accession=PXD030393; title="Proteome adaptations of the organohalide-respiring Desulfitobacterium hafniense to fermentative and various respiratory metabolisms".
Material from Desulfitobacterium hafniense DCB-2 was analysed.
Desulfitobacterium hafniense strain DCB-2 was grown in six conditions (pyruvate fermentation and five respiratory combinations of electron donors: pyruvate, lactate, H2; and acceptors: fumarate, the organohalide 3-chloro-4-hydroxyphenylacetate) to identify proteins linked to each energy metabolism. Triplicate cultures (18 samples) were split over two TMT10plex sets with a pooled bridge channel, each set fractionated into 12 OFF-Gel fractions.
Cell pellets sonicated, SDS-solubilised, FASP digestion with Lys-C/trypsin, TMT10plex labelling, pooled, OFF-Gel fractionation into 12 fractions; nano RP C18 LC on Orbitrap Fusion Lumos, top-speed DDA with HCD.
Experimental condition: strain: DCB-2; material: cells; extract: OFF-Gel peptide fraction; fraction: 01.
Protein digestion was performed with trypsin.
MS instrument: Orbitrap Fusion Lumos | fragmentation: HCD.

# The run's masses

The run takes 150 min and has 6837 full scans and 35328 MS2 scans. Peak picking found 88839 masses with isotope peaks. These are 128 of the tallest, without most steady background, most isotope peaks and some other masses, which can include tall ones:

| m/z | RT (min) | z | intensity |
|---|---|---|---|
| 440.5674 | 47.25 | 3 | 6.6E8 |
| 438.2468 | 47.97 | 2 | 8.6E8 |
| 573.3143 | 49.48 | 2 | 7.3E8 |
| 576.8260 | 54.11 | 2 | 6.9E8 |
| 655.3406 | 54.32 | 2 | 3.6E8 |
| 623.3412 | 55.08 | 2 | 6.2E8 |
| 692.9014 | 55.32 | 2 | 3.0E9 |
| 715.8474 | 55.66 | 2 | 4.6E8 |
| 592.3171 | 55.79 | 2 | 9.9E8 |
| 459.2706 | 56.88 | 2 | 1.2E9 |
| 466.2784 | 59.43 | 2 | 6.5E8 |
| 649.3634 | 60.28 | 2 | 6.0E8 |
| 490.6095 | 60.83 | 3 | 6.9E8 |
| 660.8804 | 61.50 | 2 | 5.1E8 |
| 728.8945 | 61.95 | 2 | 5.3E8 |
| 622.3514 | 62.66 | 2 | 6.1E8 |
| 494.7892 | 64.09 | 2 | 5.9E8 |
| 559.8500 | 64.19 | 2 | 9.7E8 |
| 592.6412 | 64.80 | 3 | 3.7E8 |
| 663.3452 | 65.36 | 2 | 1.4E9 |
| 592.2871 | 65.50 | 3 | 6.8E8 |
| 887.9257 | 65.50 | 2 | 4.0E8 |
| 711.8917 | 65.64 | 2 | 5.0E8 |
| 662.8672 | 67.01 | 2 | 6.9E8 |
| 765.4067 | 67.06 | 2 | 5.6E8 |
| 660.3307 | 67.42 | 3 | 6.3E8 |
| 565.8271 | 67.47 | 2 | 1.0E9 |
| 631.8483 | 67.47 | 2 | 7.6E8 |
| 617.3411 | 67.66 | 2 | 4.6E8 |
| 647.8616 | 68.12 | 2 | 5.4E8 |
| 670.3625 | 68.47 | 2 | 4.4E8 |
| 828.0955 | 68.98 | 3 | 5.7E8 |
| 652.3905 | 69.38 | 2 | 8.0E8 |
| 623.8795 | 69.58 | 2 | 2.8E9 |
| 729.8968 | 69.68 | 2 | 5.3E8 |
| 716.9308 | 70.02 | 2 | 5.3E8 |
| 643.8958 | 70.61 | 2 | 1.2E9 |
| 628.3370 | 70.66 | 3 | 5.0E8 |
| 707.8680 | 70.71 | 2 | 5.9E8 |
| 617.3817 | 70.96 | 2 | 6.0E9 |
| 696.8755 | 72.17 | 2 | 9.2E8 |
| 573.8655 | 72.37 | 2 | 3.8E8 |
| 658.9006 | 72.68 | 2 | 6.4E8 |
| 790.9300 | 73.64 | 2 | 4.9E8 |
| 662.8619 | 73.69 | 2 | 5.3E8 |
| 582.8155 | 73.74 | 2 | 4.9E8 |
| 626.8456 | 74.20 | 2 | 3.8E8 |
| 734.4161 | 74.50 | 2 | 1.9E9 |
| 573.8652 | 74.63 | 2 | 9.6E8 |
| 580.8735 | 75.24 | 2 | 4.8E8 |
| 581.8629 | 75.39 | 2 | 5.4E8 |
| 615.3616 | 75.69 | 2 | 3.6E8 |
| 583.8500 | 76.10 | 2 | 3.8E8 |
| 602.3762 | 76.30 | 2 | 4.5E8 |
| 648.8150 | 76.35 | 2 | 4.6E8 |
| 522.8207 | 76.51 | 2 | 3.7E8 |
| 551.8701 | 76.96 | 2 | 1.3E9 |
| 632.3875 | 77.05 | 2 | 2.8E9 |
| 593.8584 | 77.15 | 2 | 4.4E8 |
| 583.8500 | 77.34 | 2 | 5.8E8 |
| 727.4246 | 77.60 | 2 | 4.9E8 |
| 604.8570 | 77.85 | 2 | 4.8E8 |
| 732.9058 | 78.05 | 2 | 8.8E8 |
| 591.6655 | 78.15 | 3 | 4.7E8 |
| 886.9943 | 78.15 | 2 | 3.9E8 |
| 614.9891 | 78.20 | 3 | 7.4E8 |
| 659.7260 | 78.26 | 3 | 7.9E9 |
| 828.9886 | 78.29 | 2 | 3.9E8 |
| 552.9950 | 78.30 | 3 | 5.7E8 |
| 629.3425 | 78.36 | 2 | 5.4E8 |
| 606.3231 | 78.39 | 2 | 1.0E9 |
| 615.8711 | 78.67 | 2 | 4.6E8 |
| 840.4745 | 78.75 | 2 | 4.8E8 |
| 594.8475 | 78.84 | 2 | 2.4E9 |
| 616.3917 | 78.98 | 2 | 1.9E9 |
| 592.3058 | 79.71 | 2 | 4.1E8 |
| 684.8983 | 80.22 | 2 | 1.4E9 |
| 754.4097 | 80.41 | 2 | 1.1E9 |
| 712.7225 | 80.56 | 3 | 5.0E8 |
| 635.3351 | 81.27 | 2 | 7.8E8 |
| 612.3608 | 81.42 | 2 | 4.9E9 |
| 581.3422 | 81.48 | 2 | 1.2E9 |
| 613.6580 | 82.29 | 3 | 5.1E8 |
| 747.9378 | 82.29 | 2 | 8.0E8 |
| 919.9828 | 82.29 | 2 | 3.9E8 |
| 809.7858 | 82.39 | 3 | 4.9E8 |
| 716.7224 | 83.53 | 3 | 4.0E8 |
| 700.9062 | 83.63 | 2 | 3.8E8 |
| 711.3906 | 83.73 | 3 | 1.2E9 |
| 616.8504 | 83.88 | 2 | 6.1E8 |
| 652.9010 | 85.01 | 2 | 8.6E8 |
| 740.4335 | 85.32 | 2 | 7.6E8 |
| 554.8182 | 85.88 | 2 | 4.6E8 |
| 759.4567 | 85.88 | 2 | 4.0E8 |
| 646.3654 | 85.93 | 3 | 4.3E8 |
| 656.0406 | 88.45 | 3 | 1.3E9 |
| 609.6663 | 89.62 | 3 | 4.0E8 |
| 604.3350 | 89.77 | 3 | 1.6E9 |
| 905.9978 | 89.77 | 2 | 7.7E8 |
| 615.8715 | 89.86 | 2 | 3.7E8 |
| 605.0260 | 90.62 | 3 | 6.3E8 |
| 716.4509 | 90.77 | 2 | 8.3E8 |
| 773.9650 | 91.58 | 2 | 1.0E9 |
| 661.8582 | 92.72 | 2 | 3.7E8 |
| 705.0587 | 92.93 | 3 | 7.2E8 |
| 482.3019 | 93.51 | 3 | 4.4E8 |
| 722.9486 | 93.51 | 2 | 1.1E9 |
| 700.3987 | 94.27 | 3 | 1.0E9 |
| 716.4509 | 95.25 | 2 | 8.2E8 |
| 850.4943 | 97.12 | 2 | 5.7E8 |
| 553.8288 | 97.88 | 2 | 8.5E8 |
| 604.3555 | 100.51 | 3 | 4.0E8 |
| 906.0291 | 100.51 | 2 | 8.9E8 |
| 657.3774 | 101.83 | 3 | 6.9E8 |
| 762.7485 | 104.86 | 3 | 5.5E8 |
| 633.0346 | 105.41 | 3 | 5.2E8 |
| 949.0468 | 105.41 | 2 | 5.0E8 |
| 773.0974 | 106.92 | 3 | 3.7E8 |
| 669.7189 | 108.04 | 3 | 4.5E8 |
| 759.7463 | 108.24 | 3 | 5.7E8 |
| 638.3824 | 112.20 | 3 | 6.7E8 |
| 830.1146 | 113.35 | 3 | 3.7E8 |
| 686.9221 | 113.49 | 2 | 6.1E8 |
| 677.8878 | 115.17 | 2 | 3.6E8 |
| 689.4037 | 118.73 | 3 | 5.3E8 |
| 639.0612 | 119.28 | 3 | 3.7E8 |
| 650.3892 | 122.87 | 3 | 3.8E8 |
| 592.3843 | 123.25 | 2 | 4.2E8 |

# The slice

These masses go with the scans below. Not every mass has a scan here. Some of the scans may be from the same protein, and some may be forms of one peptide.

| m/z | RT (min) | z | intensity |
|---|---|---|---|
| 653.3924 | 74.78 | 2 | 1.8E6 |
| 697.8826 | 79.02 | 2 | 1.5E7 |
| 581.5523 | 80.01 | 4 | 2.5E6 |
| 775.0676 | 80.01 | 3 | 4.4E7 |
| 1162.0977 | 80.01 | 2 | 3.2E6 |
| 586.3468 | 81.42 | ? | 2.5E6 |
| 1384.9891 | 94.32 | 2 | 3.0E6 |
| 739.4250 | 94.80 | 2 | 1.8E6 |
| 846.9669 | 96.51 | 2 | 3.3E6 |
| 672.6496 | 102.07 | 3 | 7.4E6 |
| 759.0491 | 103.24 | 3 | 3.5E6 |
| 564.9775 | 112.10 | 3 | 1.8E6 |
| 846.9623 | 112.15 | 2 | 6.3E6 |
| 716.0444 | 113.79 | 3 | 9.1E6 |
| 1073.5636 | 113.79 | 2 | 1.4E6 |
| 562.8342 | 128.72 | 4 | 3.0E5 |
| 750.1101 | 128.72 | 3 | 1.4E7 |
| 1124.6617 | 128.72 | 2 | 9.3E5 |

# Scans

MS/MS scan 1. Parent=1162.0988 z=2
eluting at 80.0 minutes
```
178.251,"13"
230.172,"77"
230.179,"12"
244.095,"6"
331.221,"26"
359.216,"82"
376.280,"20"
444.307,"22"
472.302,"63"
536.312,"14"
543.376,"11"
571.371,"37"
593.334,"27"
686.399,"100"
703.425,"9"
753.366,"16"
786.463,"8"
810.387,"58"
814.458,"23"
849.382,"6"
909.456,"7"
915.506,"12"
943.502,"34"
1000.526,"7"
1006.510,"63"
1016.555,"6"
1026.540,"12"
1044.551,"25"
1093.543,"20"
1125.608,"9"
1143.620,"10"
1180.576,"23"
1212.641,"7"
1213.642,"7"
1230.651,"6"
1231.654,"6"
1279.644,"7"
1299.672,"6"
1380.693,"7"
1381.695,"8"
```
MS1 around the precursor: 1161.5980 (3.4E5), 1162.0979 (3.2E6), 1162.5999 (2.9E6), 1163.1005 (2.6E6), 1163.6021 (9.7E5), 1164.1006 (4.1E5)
Proposed sequence: (tmt)-ELVDQETVSSPVGC(cam)GC(cam)K(tmt) [0.99]
Source protein: Dinitrogenase iron-molybdenum cofactor biosynthesis protein (Dhaf_0222, B8G0M1)
Marked peaks: 686.40: b4+; 359.22: b1+; 230.17: intact tag; 472.30: b2+; 1006.51: y7+; 810.39: y5+; 571.37: b3+; 943.50: b6+; 593.33: y3+; 331.22: a1+; 1044.55: b7+; 1180.58: y9+; 814.46: b5+; 444.31: a2+; 1093.54: y8+; 376.28: y1+; 753.37: y4+; 536.31: y2+; 1026.54: b7-H2O+; 915.51: a6+; 543.38: a3+; 1143.62: b8+; 1125.61: b8-H2O+; 786.46: a5+; 1381.70: y11+ iso1; 909.46: y6+; 1213.64: b9-H2O+ iso1; 1279.64: y10+; 1380.69: y11+; 1212.64: b9-H2O+; 244.10: int DQ; 1231.65: b9+ iso1; 1230.65: b9+; 1016.56: a7+; 1299.67: b10-H2O+

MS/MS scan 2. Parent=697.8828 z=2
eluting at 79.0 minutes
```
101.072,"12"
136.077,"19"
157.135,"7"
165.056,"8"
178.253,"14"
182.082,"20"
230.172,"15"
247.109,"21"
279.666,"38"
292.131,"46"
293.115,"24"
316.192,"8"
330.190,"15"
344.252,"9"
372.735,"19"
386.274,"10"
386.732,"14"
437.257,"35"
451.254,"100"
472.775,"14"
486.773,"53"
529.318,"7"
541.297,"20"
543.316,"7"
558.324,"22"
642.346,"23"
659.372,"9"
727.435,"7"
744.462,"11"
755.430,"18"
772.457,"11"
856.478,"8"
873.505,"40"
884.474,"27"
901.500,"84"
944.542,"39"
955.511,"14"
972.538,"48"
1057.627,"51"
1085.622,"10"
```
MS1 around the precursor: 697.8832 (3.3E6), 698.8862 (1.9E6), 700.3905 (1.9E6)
Proposed sequence: (tmt)-RGDTLEALQY [0.99]
Source protein: RNA-binding protein KhpB (khpB, B8G0L4)
Marked peaks: 451.25: b6++; 901.50: b6+; 486.77: b7++; 1057.63: a8+; 972.54: b7+; 292.13: y2-H2O+; 873.51: a6+; 944.54: a7+; 884.47: b6-NH3+; 293.12: y2-NH3+; 642.35: b4-NH3+; 558.32: b3+; 541.30: b3-NH3+; 182.08: y1+; 136.08: imm Y; 755.43: b5-NH3+; 230.17: intact tag; 386.73: b5++; 955.51: b7-NH3+; 101.07: imm Q; 744.46: a5+; 772.46: b5+; 1085.62: b8+; 386.27: b1+; 659.37: b4+; 543.32: b8++

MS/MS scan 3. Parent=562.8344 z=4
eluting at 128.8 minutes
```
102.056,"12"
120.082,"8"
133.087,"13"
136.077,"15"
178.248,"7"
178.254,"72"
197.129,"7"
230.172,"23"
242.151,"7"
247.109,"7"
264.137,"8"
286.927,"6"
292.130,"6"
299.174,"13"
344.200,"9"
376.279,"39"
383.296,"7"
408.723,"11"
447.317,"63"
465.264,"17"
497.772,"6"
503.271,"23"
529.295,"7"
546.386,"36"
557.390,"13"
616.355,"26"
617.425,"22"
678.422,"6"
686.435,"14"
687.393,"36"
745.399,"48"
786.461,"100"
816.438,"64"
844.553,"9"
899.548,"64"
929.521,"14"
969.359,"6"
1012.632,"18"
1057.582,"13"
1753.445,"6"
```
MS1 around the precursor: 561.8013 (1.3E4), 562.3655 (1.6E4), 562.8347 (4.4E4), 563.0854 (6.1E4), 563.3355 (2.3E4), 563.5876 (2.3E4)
Proposed sequence: (tmt)-GDTLEALQYLANLAVAK(tmt) [0.99]
Source protein: RNA-binding protein KhpB (khpB, B8G0L4)
Marked peaks: 816.44: b6+; 447.32: y2+; 745.40: b5+; 376.28: y1+; 546.39: y3+; 616.36: b4+; 503.27: b3+; 230.17: intact tag; 617.43: y4+; 136.08: imm Y; 929.52: b7+; 1057.58: b8+; 299.17: int LAN; 102.06: imm E; 844.55: y6+; 264.14: int QY-CO; 242.15: int LQ; 292.13: int QY

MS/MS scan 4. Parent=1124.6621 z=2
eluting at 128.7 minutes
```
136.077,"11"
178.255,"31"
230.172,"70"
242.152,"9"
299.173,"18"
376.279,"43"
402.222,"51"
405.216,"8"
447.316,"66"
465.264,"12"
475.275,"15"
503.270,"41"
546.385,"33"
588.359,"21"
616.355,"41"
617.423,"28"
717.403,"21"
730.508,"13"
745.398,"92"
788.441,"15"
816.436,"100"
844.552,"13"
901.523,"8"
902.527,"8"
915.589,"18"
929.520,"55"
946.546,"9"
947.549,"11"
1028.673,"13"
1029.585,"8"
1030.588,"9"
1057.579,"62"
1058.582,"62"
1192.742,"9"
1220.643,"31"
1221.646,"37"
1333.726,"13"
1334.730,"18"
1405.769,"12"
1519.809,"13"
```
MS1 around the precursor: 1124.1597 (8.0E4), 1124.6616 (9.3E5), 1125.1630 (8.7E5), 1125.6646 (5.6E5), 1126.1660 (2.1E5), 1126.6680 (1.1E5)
Same neutral mass as scan 3, in a different charge state and at about the same time. Recurring here: that scan's b6+, b7+, b8+, y1+, y2+, y3+, y4+ and y6+.
Proposed sequence: (tmt)-GDTLEALQYLANLAVAK(tmt) [0.99]
Source protein: RNA-binding protein KhpB (khpB, B8G0L4)
Marked peaks: 816.44: b6+; 745.40: b5+; 230.17: intact tag; 447.32: y2+; 1058.58: b8+ iso1; 1057.58: b8+; 929.52: b7+; 402.22: b2+; 376.28: y1+; 616.36: b4+; 503.27: b3+; 1221.65: b9+ iso1; 546.39: y3+; 1220.64: b9+; 617.42: y4+; 717.40: a5+; 588.36: a4+; 299.17: int LAN; 1334.73: b10+ iso1; 915.59: y7+; 788.44: a6+; 475.28: a3+; 1028.67: y8+; 844.55: y6+; 730.51: y5+; 1333.73: b10+; 136.08: imm Y; 1030.59: a8+ iso1; 242.15: int LQ; 1029.59: a8+; 902.53: a7+ iso1; 901.52: a7+; 405.22: int LQY

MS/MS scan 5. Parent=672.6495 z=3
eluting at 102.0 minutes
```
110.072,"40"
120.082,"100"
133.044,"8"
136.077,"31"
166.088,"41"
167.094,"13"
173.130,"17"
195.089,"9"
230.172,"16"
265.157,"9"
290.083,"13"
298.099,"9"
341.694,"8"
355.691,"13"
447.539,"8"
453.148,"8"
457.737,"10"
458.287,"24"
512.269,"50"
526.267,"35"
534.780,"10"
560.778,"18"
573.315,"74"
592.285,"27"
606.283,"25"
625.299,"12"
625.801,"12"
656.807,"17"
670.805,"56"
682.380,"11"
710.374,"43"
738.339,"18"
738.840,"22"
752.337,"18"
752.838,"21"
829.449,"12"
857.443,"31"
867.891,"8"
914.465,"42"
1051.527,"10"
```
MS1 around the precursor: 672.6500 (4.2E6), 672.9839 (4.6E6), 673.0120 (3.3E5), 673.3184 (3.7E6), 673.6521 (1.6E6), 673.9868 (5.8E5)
Proposed sequence: (tmt)-IDDHFGHC(cam)EYFTVF [0.99]
Source protein: Dinitrogenase iron-molybdenum cofactor biosynthesis protein (Dhaf_0222, B8G0M1)
Marked peaks: 120.08: imm F; 573.32: b3+; 670.81: b9++; 710.37: b4+; 914.47: b6+; 166.09: y1+; 110.07: imm H; 526.27: b7++; 857.44: b5+; 136.08: imm Y; 606.28: b8++; 458.29: b2+; 752.84: b10++ iso1; 752.34: b10++; 230.17: intact tag; 290.08: int C(cam)E; 355.69: b4++; 167.09: int GH-CO; 829.45: a5+; 682.38: a4+; 1051.53: b7+; 457.74: b6++; 298.10: int HC(cam); 265.16: y2+; 195.09: int GH; 133.04: imm C(cam); 453.15: int C(cam)EY

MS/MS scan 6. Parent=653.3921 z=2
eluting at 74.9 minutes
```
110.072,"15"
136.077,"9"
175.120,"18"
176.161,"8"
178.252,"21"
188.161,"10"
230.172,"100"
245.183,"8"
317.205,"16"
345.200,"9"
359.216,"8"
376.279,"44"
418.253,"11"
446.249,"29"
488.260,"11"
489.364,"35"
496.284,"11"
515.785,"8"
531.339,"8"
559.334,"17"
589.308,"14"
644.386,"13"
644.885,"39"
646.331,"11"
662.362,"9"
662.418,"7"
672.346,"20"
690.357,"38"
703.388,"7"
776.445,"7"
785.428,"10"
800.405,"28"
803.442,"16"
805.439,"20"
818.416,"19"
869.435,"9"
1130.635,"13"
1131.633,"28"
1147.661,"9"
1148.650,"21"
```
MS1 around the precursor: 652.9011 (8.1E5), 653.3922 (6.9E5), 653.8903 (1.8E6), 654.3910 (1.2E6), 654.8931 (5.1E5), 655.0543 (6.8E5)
Proposed sequence: (tmt)-SEIEELK(tmt) [0.55]
Marked peaks: 230.17: intact tag; 376.28: y1+; 644.89: precursor-NH3++; 489.36: y2+; 446.25: b2+; 559.33: b3+; 317.21: b1+; 644.39: precursor-H2O++; 418.25: a2+; 531.34: a3+

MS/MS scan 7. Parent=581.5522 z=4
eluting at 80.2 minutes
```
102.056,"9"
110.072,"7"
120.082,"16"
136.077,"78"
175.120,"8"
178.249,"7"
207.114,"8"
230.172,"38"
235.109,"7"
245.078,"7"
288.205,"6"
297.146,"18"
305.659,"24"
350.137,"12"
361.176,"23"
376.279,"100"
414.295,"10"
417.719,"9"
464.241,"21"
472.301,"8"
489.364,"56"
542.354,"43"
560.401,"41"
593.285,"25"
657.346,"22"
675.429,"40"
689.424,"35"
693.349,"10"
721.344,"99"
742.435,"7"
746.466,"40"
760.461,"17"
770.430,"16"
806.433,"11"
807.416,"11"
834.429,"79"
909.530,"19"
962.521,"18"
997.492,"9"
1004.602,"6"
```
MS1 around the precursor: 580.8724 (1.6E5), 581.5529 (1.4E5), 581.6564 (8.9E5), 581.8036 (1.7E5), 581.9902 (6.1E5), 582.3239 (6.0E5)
Proposed sequence: (tmt)-ELVDQETVSSPVGC(cam)GC(cam)K(tmt) [0.60]
Source protein: Dinitrogenase iron-molybdenum cofactor biosynthesis protein (Dhaf_0222, B8G0M1), if the peptide is right
Marked peaks: 376.28: y1+; 230.17: intact tag; 102.06: imm E; 472.30: b2+

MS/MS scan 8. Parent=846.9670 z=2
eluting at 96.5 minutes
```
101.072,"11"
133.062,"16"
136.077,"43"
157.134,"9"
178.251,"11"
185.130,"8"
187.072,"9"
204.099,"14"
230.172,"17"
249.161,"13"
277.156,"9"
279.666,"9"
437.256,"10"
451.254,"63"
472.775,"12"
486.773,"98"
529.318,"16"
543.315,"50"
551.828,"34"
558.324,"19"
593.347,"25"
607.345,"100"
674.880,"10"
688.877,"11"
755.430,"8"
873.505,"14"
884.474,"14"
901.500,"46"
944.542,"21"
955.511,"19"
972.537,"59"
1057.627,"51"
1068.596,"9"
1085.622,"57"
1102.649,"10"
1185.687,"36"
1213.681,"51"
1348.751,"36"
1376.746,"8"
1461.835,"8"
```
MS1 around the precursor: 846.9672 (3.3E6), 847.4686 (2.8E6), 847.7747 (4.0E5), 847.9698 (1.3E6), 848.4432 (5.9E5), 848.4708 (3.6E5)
Relative to scan 2, the neutral mass is about 298.17 Da heavier. Recurring here: scan 2's b3+, b6+, b6++, b7+, b7++, b8+ and b8++.
Proposed sequence: (tmt)-RGDTLEALQYLAN [0.99]
Source protein: RNA-binding protein KhpB (khpB, B8G0L4)
Marked peaks: 607.35: b9++; 486.77: b7++; 451.25: b6++; 972.54: b7+; 1085.62: b8+; 1057.63: a8+; 1213.68: b9+; 543.32: b8++; 901.50: b6+; 136.08: imm Y; 1348.75: a10+; 1185.69: a9+; 944.54: a7+; 955.51: b7-NH3+; 558.32: b3+; 230.17: intact tag; 133.06: y1+; 873.51: a6+; 884.47: b6-NH3+; 204.10: y2+; 249.16: int YL-CO; 101.07: imm Q; 688.88: b10++; 187.07: y2-NH3+; 157.13: int AL-CO; 277.16: int YL; 1068.60: b8-NH3+; 1376.75: b10+; 755.43: b5-NH3+; 185.13: int AL

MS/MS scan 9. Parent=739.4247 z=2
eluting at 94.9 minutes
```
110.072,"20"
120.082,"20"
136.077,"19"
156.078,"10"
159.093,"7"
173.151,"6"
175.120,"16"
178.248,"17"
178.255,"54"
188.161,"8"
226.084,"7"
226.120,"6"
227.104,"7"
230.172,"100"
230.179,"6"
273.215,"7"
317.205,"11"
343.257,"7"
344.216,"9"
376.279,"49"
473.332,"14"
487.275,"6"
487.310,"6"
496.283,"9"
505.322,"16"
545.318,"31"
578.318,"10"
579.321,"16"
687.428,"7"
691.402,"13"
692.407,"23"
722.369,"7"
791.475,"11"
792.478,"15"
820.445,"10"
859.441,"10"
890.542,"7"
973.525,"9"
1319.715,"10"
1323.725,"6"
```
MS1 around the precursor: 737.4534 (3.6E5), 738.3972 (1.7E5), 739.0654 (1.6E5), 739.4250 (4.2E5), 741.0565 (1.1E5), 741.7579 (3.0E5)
Proposed sequence: (tmt)-SLDIWEEK(tmt) [0.98]
Source protein: Prephenate dehydrogenase (Dhaf_3393, B8FPH9)
Marked peaks: 230.17: intact tag; 376.28: y1+; 545.32: b3+; 505.32: y2+; 317.21: b1+; 820.45: y4+; 973.53: b6+; 159.09: imm W; 487.31: y2-H2O+

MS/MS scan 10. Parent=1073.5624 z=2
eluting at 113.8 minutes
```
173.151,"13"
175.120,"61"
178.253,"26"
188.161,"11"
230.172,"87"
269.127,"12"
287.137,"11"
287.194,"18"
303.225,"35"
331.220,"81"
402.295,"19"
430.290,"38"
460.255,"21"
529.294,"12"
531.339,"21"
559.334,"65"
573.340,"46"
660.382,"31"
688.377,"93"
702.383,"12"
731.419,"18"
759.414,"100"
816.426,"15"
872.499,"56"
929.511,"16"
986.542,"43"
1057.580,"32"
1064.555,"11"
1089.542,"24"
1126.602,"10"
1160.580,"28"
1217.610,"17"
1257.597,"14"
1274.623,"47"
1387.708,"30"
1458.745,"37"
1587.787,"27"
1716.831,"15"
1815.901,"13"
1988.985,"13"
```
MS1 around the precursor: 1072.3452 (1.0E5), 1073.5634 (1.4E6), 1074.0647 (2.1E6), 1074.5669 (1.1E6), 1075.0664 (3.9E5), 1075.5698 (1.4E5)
Proposed sequence: (tmt)-TVEEAINAC(cam)LNELGVER [0.99]
Source protein: RNA-binding protein KhpB (khpB, B8G0L4)
Marked peaks: 759.41: b5+; 688.38: b4+; 230.17: intact tag; 331.22: b1+; 559.33: b3+; 175.12: y1+; 872.50: b6+; 1274.62: y11+; 573.34: y5+; 986.54: b7+; 430.29: b2+; 1458.75: y13+; 303.23: a1+; 1057.58: b8+; 660.38: a4+; 1387.71: y12+; 1160.58: y10+; 1587.79: y14+; 1089.54: y9+; 460.26: y4+; 531.34: a3+; 402.30: a2+; 731.42: a5+; 1217.61: b9+; 929.51: y8+; 816.43: y7+; 1716.83: y15+; 1257.60: y11-NH3+; 1815.90: y16+; 702.38: y6+; 1064.56: precursor-H2O++; 287.14: y2-NH3+

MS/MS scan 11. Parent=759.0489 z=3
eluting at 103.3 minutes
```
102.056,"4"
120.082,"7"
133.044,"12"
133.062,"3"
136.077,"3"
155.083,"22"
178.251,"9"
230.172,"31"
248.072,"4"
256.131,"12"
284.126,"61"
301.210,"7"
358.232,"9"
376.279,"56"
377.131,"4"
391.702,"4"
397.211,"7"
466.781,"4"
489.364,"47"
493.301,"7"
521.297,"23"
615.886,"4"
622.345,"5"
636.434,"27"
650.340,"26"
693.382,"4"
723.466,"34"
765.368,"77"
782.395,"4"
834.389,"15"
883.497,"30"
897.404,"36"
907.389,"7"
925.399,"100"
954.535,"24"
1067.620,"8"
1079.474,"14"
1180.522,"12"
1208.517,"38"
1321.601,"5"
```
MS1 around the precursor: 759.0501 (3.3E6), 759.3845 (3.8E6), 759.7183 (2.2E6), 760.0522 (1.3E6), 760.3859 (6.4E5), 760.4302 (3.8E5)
Proposed sequence: (tmt)-AGYEDC(cam)PGELAC(cam)SFLK(tmt) [0.99]
Source protein: RNA-binding protein KhpB (khpB, B8G0L4)
Marked peaks: 925.40: b6+; 765.37: b5+; 284.13: int PGE; 376.28: y1+; 489.36: y2+; 1208.52: b9+; 897.40: a6+; 723.47: y4+; 230.17: intact tag; 883.50: y5+; 636.43: y3+; 650.34: b4+; 954.54: y6+; 521.30: b3+; 155.08: int PG; 1079.47: b8+; 133.04: imm C(cam); 1180.52: a9+; 358.23: b2+; 1067.62: y7+; 301.21: b1+; 907.39: b6-H2O+; 120.08: imm F; 493.30: a3+; 397.21: int PGEL; 1321.60: b10+; 622.35: a4+; 102.06: imm E; 248.07: int C(cam)S; 136.08: imm Y

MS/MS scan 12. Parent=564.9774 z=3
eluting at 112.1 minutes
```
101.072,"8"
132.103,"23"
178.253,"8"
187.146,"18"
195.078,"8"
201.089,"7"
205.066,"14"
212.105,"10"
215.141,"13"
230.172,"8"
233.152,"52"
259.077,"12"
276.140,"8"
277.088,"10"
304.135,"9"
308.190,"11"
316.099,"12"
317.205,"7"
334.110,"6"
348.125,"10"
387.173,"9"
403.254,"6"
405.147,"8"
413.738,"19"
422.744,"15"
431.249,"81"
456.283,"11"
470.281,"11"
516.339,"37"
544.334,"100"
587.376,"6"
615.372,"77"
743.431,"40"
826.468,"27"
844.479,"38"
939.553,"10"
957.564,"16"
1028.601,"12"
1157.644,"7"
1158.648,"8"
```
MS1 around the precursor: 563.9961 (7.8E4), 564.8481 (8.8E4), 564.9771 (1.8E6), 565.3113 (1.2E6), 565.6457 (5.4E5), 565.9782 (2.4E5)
Proposed sequence: (tmt)-SNIAQTLAEM(ox)GVTL [0.99]
Source protein: Dinitrogenase iron-molybdenum cofactor biosynthesis protein (Dhaf_0222, B8G0M1)
Marked peaks: 544.33: b3+; 431.25: b2+; 615.37: b4+; 233.15: y2+; 743.43: b5+; 844.48: b6+; 516.34: a3+; 826.47: b6-H2O+; 132.10: y1+; 957.56: b7+; 205.07: int M(ox)G; 215.14: y2-H2O+; 259.08: int EM(ox)-H2O; 1028.60: b8+; 316.10: int EM(ox)G-H2O; 277.09: int EM(ox); 348.13: int AEM(ox); 939.55: b7-H2O+; 304.14: int M(ox)GV; 230.17: intact tag; 101.07: imm Q; 1158.65: b9+ iso1; 405.15: int AEM(ox)G; 201.09: int AE; 1157.64: b9+; 317.21: b1+; 587.38: a4+; 403.25: a2+; 334.11: int EM(ox)G

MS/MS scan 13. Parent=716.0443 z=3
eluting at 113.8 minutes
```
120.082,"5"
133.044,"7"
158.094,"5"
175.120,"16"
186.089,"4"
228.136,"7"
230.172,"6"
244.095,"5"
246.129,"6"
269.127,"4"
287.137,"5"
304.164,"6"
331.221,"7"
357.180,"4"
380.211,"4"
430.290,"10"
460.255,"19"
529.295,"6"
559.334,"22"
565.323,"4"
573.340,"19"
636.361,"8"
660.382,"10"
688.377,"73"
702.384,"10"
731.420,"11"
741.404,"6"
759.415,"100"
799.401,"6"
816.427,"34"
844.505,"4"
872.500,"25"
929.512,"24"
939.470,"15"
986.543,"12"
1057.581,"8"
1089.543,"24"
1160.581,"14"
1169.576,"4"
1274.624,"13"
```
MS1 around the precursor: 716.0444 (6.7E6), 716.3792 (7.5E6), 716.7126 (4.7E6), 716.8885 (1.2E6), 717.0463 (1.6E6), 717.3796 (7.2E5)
The same neutral mass as scan 10, at another charge and at about the same time. Recurring here: scan 10's y4+, y5+, y6+, y7+, y8+, y9+, y10+ and y11+.
Proposed sequence: (tmt)-TVEEAINAC(cam)LNELGVER [0.99]
Source protein: RNA-binding protein KhpB (khpB, B8G0L4)
Marked peaks: 759.42: b5+; 688.38: b4+; 816.43: y7+; 872.50: b6+; 1089.54: y9+; 929.51: y8+; 559.33: b3+; 573.34: y5+; 460.26: y4+; 175.12: y1+; 1160.58: y10+; 1274.62: y11+; 986.54: b7+; 731.42: a5+; 430.29: b2+; 702.38: y6+; 660.38: a4+; 1057.58: b8+; 331.22: b1+; 228.14: int IN; 133.04: imm C(cam); 230.17: intact tag; 799.40: y7-NH3+; 304.16: y2+; 741.40: b5-H2O+; 158.09: y1-NH3+; 244.10: int NE; 287.14: y2-NH3+; 844.51: a6+; 357.18: int LNE; 186.09: int NA

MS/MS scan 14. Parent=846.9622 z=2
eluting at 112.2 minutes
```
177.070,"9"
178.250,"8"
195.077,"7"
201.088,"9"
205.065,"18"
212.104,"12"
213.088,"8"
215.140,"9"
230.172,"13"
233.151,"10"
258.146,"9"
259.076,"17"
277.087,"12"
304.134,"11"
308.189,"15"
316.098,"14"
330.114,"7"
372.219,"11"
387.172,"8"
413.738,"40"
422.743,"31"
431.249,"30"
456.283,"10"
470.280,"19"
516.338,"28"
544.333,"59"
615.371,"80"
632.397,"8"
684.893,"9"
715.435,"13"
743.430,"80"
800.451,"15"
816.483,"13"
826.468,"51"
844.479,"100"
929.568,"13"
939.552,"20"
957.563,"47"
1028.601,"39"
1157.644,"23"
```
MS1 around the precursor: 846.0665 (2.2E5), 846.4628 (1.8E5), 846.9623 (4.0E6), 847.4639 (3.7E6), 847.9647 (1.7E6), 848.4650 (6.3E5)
The same neutral mass as scan 12, at another charge and at about the same time. Recurring here: that scan's b3+, b4+, b5+, b6+, b7+, b8+, b9+ and y2+.
Proposed sequence: (tmt)-SNIAQTLAEM(ox)GVTL [0.99]
Source protein: Dinitrogenase iron-molybdenum cofactor biosynthesis protein (Dhaf_0222, B8G0M1)
Marked peaks: 844.48: b6+; 743.43: b5+; 615.37: b4+; 544.33: b3+; 826.47: b6-H2O+; 957.56: b7+; 1028.60: b8+; 431.25: b2+; 516.34: a3+; 1157.64: b9+; 939.55: b7-H2O+; 205.07: int M(ox)G; 259.08: int EM(ox)-H2O; 715.44: a5+; 816.48: a6+; 230.17: intact tag; 929.57: a7+; 277.09: int EM(ox); 304.13: int M(ox)GV; 233.15: y2+; 201.09: int AE; 177.07: int M(ox)G-CO; 215.14: y2-H2O+; 258.15: int GVT

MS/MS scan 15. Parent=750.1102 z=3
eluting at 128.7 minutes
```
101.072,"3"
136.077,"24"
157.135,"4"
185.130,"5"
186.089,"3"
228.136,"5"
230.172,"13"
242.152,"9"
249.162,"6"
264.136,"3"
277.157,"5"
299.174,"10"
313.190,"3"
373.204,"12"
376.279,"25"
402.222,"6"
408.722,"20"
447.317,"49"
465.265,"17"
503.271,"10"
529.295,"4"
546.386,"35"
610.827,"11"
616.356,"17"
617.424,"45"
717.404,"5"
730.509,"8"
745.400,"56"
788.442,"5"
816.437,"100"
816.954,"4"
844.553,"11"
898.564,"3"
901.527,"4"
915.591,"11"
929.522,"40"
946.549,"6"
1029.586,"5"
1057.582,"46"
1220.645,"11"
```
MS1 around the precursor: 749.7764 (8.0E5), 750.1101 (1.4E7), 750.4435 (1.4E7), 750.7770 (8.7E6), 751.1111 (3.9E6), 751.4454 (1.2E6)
The same neutral mass as scan 3, at another charge and at about the same time. Recurring here: that scan's b6+, b7+, b8+, y1+, y2+, y3+, y4+ and y6+.
Proposed sequence: (tmt)-GDTLEALQYLANLAVAK(tmt) [0.99]
Source protein: RNA-binding protein KhpB (khpB, B8G0L4)
Marked peaks: 816.44: b6+; 745.40: b5+; 447.32: y2+; 1057.58: b8+; 617.42: y4+; 929.52: b7+; 546.39: y3+; 376.28: y1+; 136.08: imm Y; 616.36: b4+; 230.17: intact tag; 844.55: y6+; 1220.65: b9+; 915.59: y7+; 299.17: int LAN; 503.27: b3+; 242.15: int LQ; 730.51: y5+; 402.22: b2+; 249.16: int YL-CO; 788.44: a6+; 185.13: int AL; 1029.59: a8+; 717.40: a5+; 277.16: int YL; 228.14: int NL; 901.53: a7+; 157.14: int AL-CO; 898.56: y7-NH3+; 101.07: imm Q; 313.19: int ALQ; 186.09: int AN

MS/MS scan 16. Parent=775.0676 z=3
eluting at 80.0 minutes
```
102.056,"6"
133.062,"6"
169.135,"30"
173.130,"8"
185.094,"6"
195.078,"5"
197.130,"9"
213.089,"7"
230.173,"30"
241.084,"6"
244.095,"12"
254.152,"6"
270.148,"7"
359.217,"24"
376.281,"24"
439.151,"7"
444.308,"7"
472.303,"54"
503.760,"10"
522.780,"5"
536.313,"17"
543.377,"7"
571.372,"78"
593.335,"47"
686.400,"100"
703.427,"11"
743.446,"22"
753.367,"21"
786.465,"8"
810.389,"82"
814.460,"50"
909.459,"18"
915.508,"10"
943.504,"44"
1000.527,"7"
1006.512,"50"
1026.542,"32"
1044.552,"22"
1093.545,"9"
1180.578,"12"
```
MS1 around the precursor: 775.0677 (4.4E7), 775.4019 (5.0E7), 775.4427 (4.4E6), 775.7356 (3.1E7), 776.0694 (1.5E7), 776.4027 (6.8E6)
Same neutral mass as scan 1, at another charge and at about the same time. The peaks in common include that scan's y2+, y3+, y4+, y5+, y6+, y7+, y8+ and y9+.
Proposed sequence: (tmt)-ELVDQETVSSPVGC(cam)GC(cam)K(tmt) [0.99]
Source protein: Dinitrogenase iron-molybdenum cofactor biosynthesis protein (Dhaf_0222, B8G0M1)
Marked peaks: 686.40: b4+; 810.39: y5+; 571.37: b3+; 472.30: b2+; 1006.51: y7+; 814.46: b5+; 593.34: y3+; 943.50: b6+; 1026.54: b7-H2O+; 230.17: intact tag; 169.14: int PV-CO; 376.28: y1+; 359.22: b1+; 1044.55: b7+; 753.37: y4+; 909.46: y6+; 536.31: y2+; 1180.58: y9+; 244.10: int DQ; 503.76: y7++; 915.51: a6+; 197.13: int PV; 1093.55: y8+; 786.47: a5+; 543.38: a3+; 444.31: a2+; 254.15: int PVG; 185.09: int SP; 102.06: imm E

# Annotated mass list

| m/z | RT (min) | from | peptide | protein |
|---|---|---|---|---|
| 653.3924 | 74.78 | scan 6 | (tmt)-SEIEELK(tmt) (uncertain) | - |
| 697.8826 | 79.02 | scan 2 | (tmt)-RGDTLEALQY | khpB |
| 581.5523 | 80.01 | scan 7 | (tmt)-ELVDQETVSSPVGC(cam)GC(cam)K(tmt) (uncertain) | Dinitrogenase iron-molybdenum cofactor biosynthesis protein (B8G0M1), if the peptide is right |
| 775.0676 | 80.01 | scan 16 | (tmt)-ELVDQETVSSPVGC(cam)GC(cam)K(tmt) | Dinitrogenase iron-molybdenum cofactor biosynthesis protein (B8G0M1) |
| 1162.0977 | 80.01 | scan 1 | (tmt)-ELVDQETVSSPVGC(cam)GC(cam)K(tmt) | Dinitrogenase iron-molybdenum cofactor biosynthesis protein (B8G0M1) |
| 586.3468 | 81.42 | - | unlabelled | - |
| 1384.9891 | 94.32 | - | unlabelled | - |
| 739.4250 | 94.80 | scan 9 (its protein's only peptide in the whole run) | (tmt)-SLDIWEEK(tmt) | Prephenate dehydrogenase (B8FPH9) (rests on one peptide) |
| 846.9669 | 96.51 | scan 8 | (tmt)-RGDTLEALQYLAN | khpB |
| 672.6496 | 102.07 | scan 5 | (tmt)-IDDHFGHC(cam)EYFTVF | Dinitrogenase iron-molybdenum cofactor biosynthesis protein (B8G0M1) |
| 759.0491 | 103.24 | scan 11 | (tmt)-AGYEDC(cam)PGELAC(cam)SFLK(tmt) | khpB |
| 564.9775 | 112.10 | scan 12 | (tmt)-SNIAQTLAEM(ox)GVTL | Dinitrogenase iron-molybdenum cofactor biosynthesis protein (B8G0M1) |
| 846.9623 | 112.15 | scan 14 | (tmt)-SNIAQTLAEM(ox)GVTL | Dinitrogenase iron-molybdenum cofactor biosynthesis protein (B8G0M1) |
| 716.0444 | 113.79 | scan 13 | (tmt)-TVEEAINAC(cam)LNELGVER | khpB |
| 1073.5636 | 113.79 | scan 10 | (tmt)-TVEEAINAC(cam)LNELGVER | khpB |
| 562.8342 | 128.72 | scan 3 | (tmt)-GDTLEALQYLANLAVAK(tmt) | khpB |
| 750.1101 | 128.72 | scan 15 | (tmt)-GDTLEALQYLANLAVAK(tmt) | khpB |
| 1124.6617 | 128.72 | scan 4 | (tmt)-GDTLEALQYLANLAVAK(tmt) | khpB |

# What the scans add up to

- Scans 1, 5, 12, 14 and 16: 3 peptides of Dinitrogenase iron-molybdenum cofactor biosynthesis protein (Dhaf_0222, B8G0M1). These scans cover residues 12-25 and 33-63 of its 120 residues. Scan 7 may belong here too.
- Scans 2, 3, 4, 8, 10, 11, 13 and 15: 5 peptides of RNA-binding protein KhpB (khpB, B8G0L4). These scans cover residues 10-26, 55-70 and 107-124 of its 212 residues.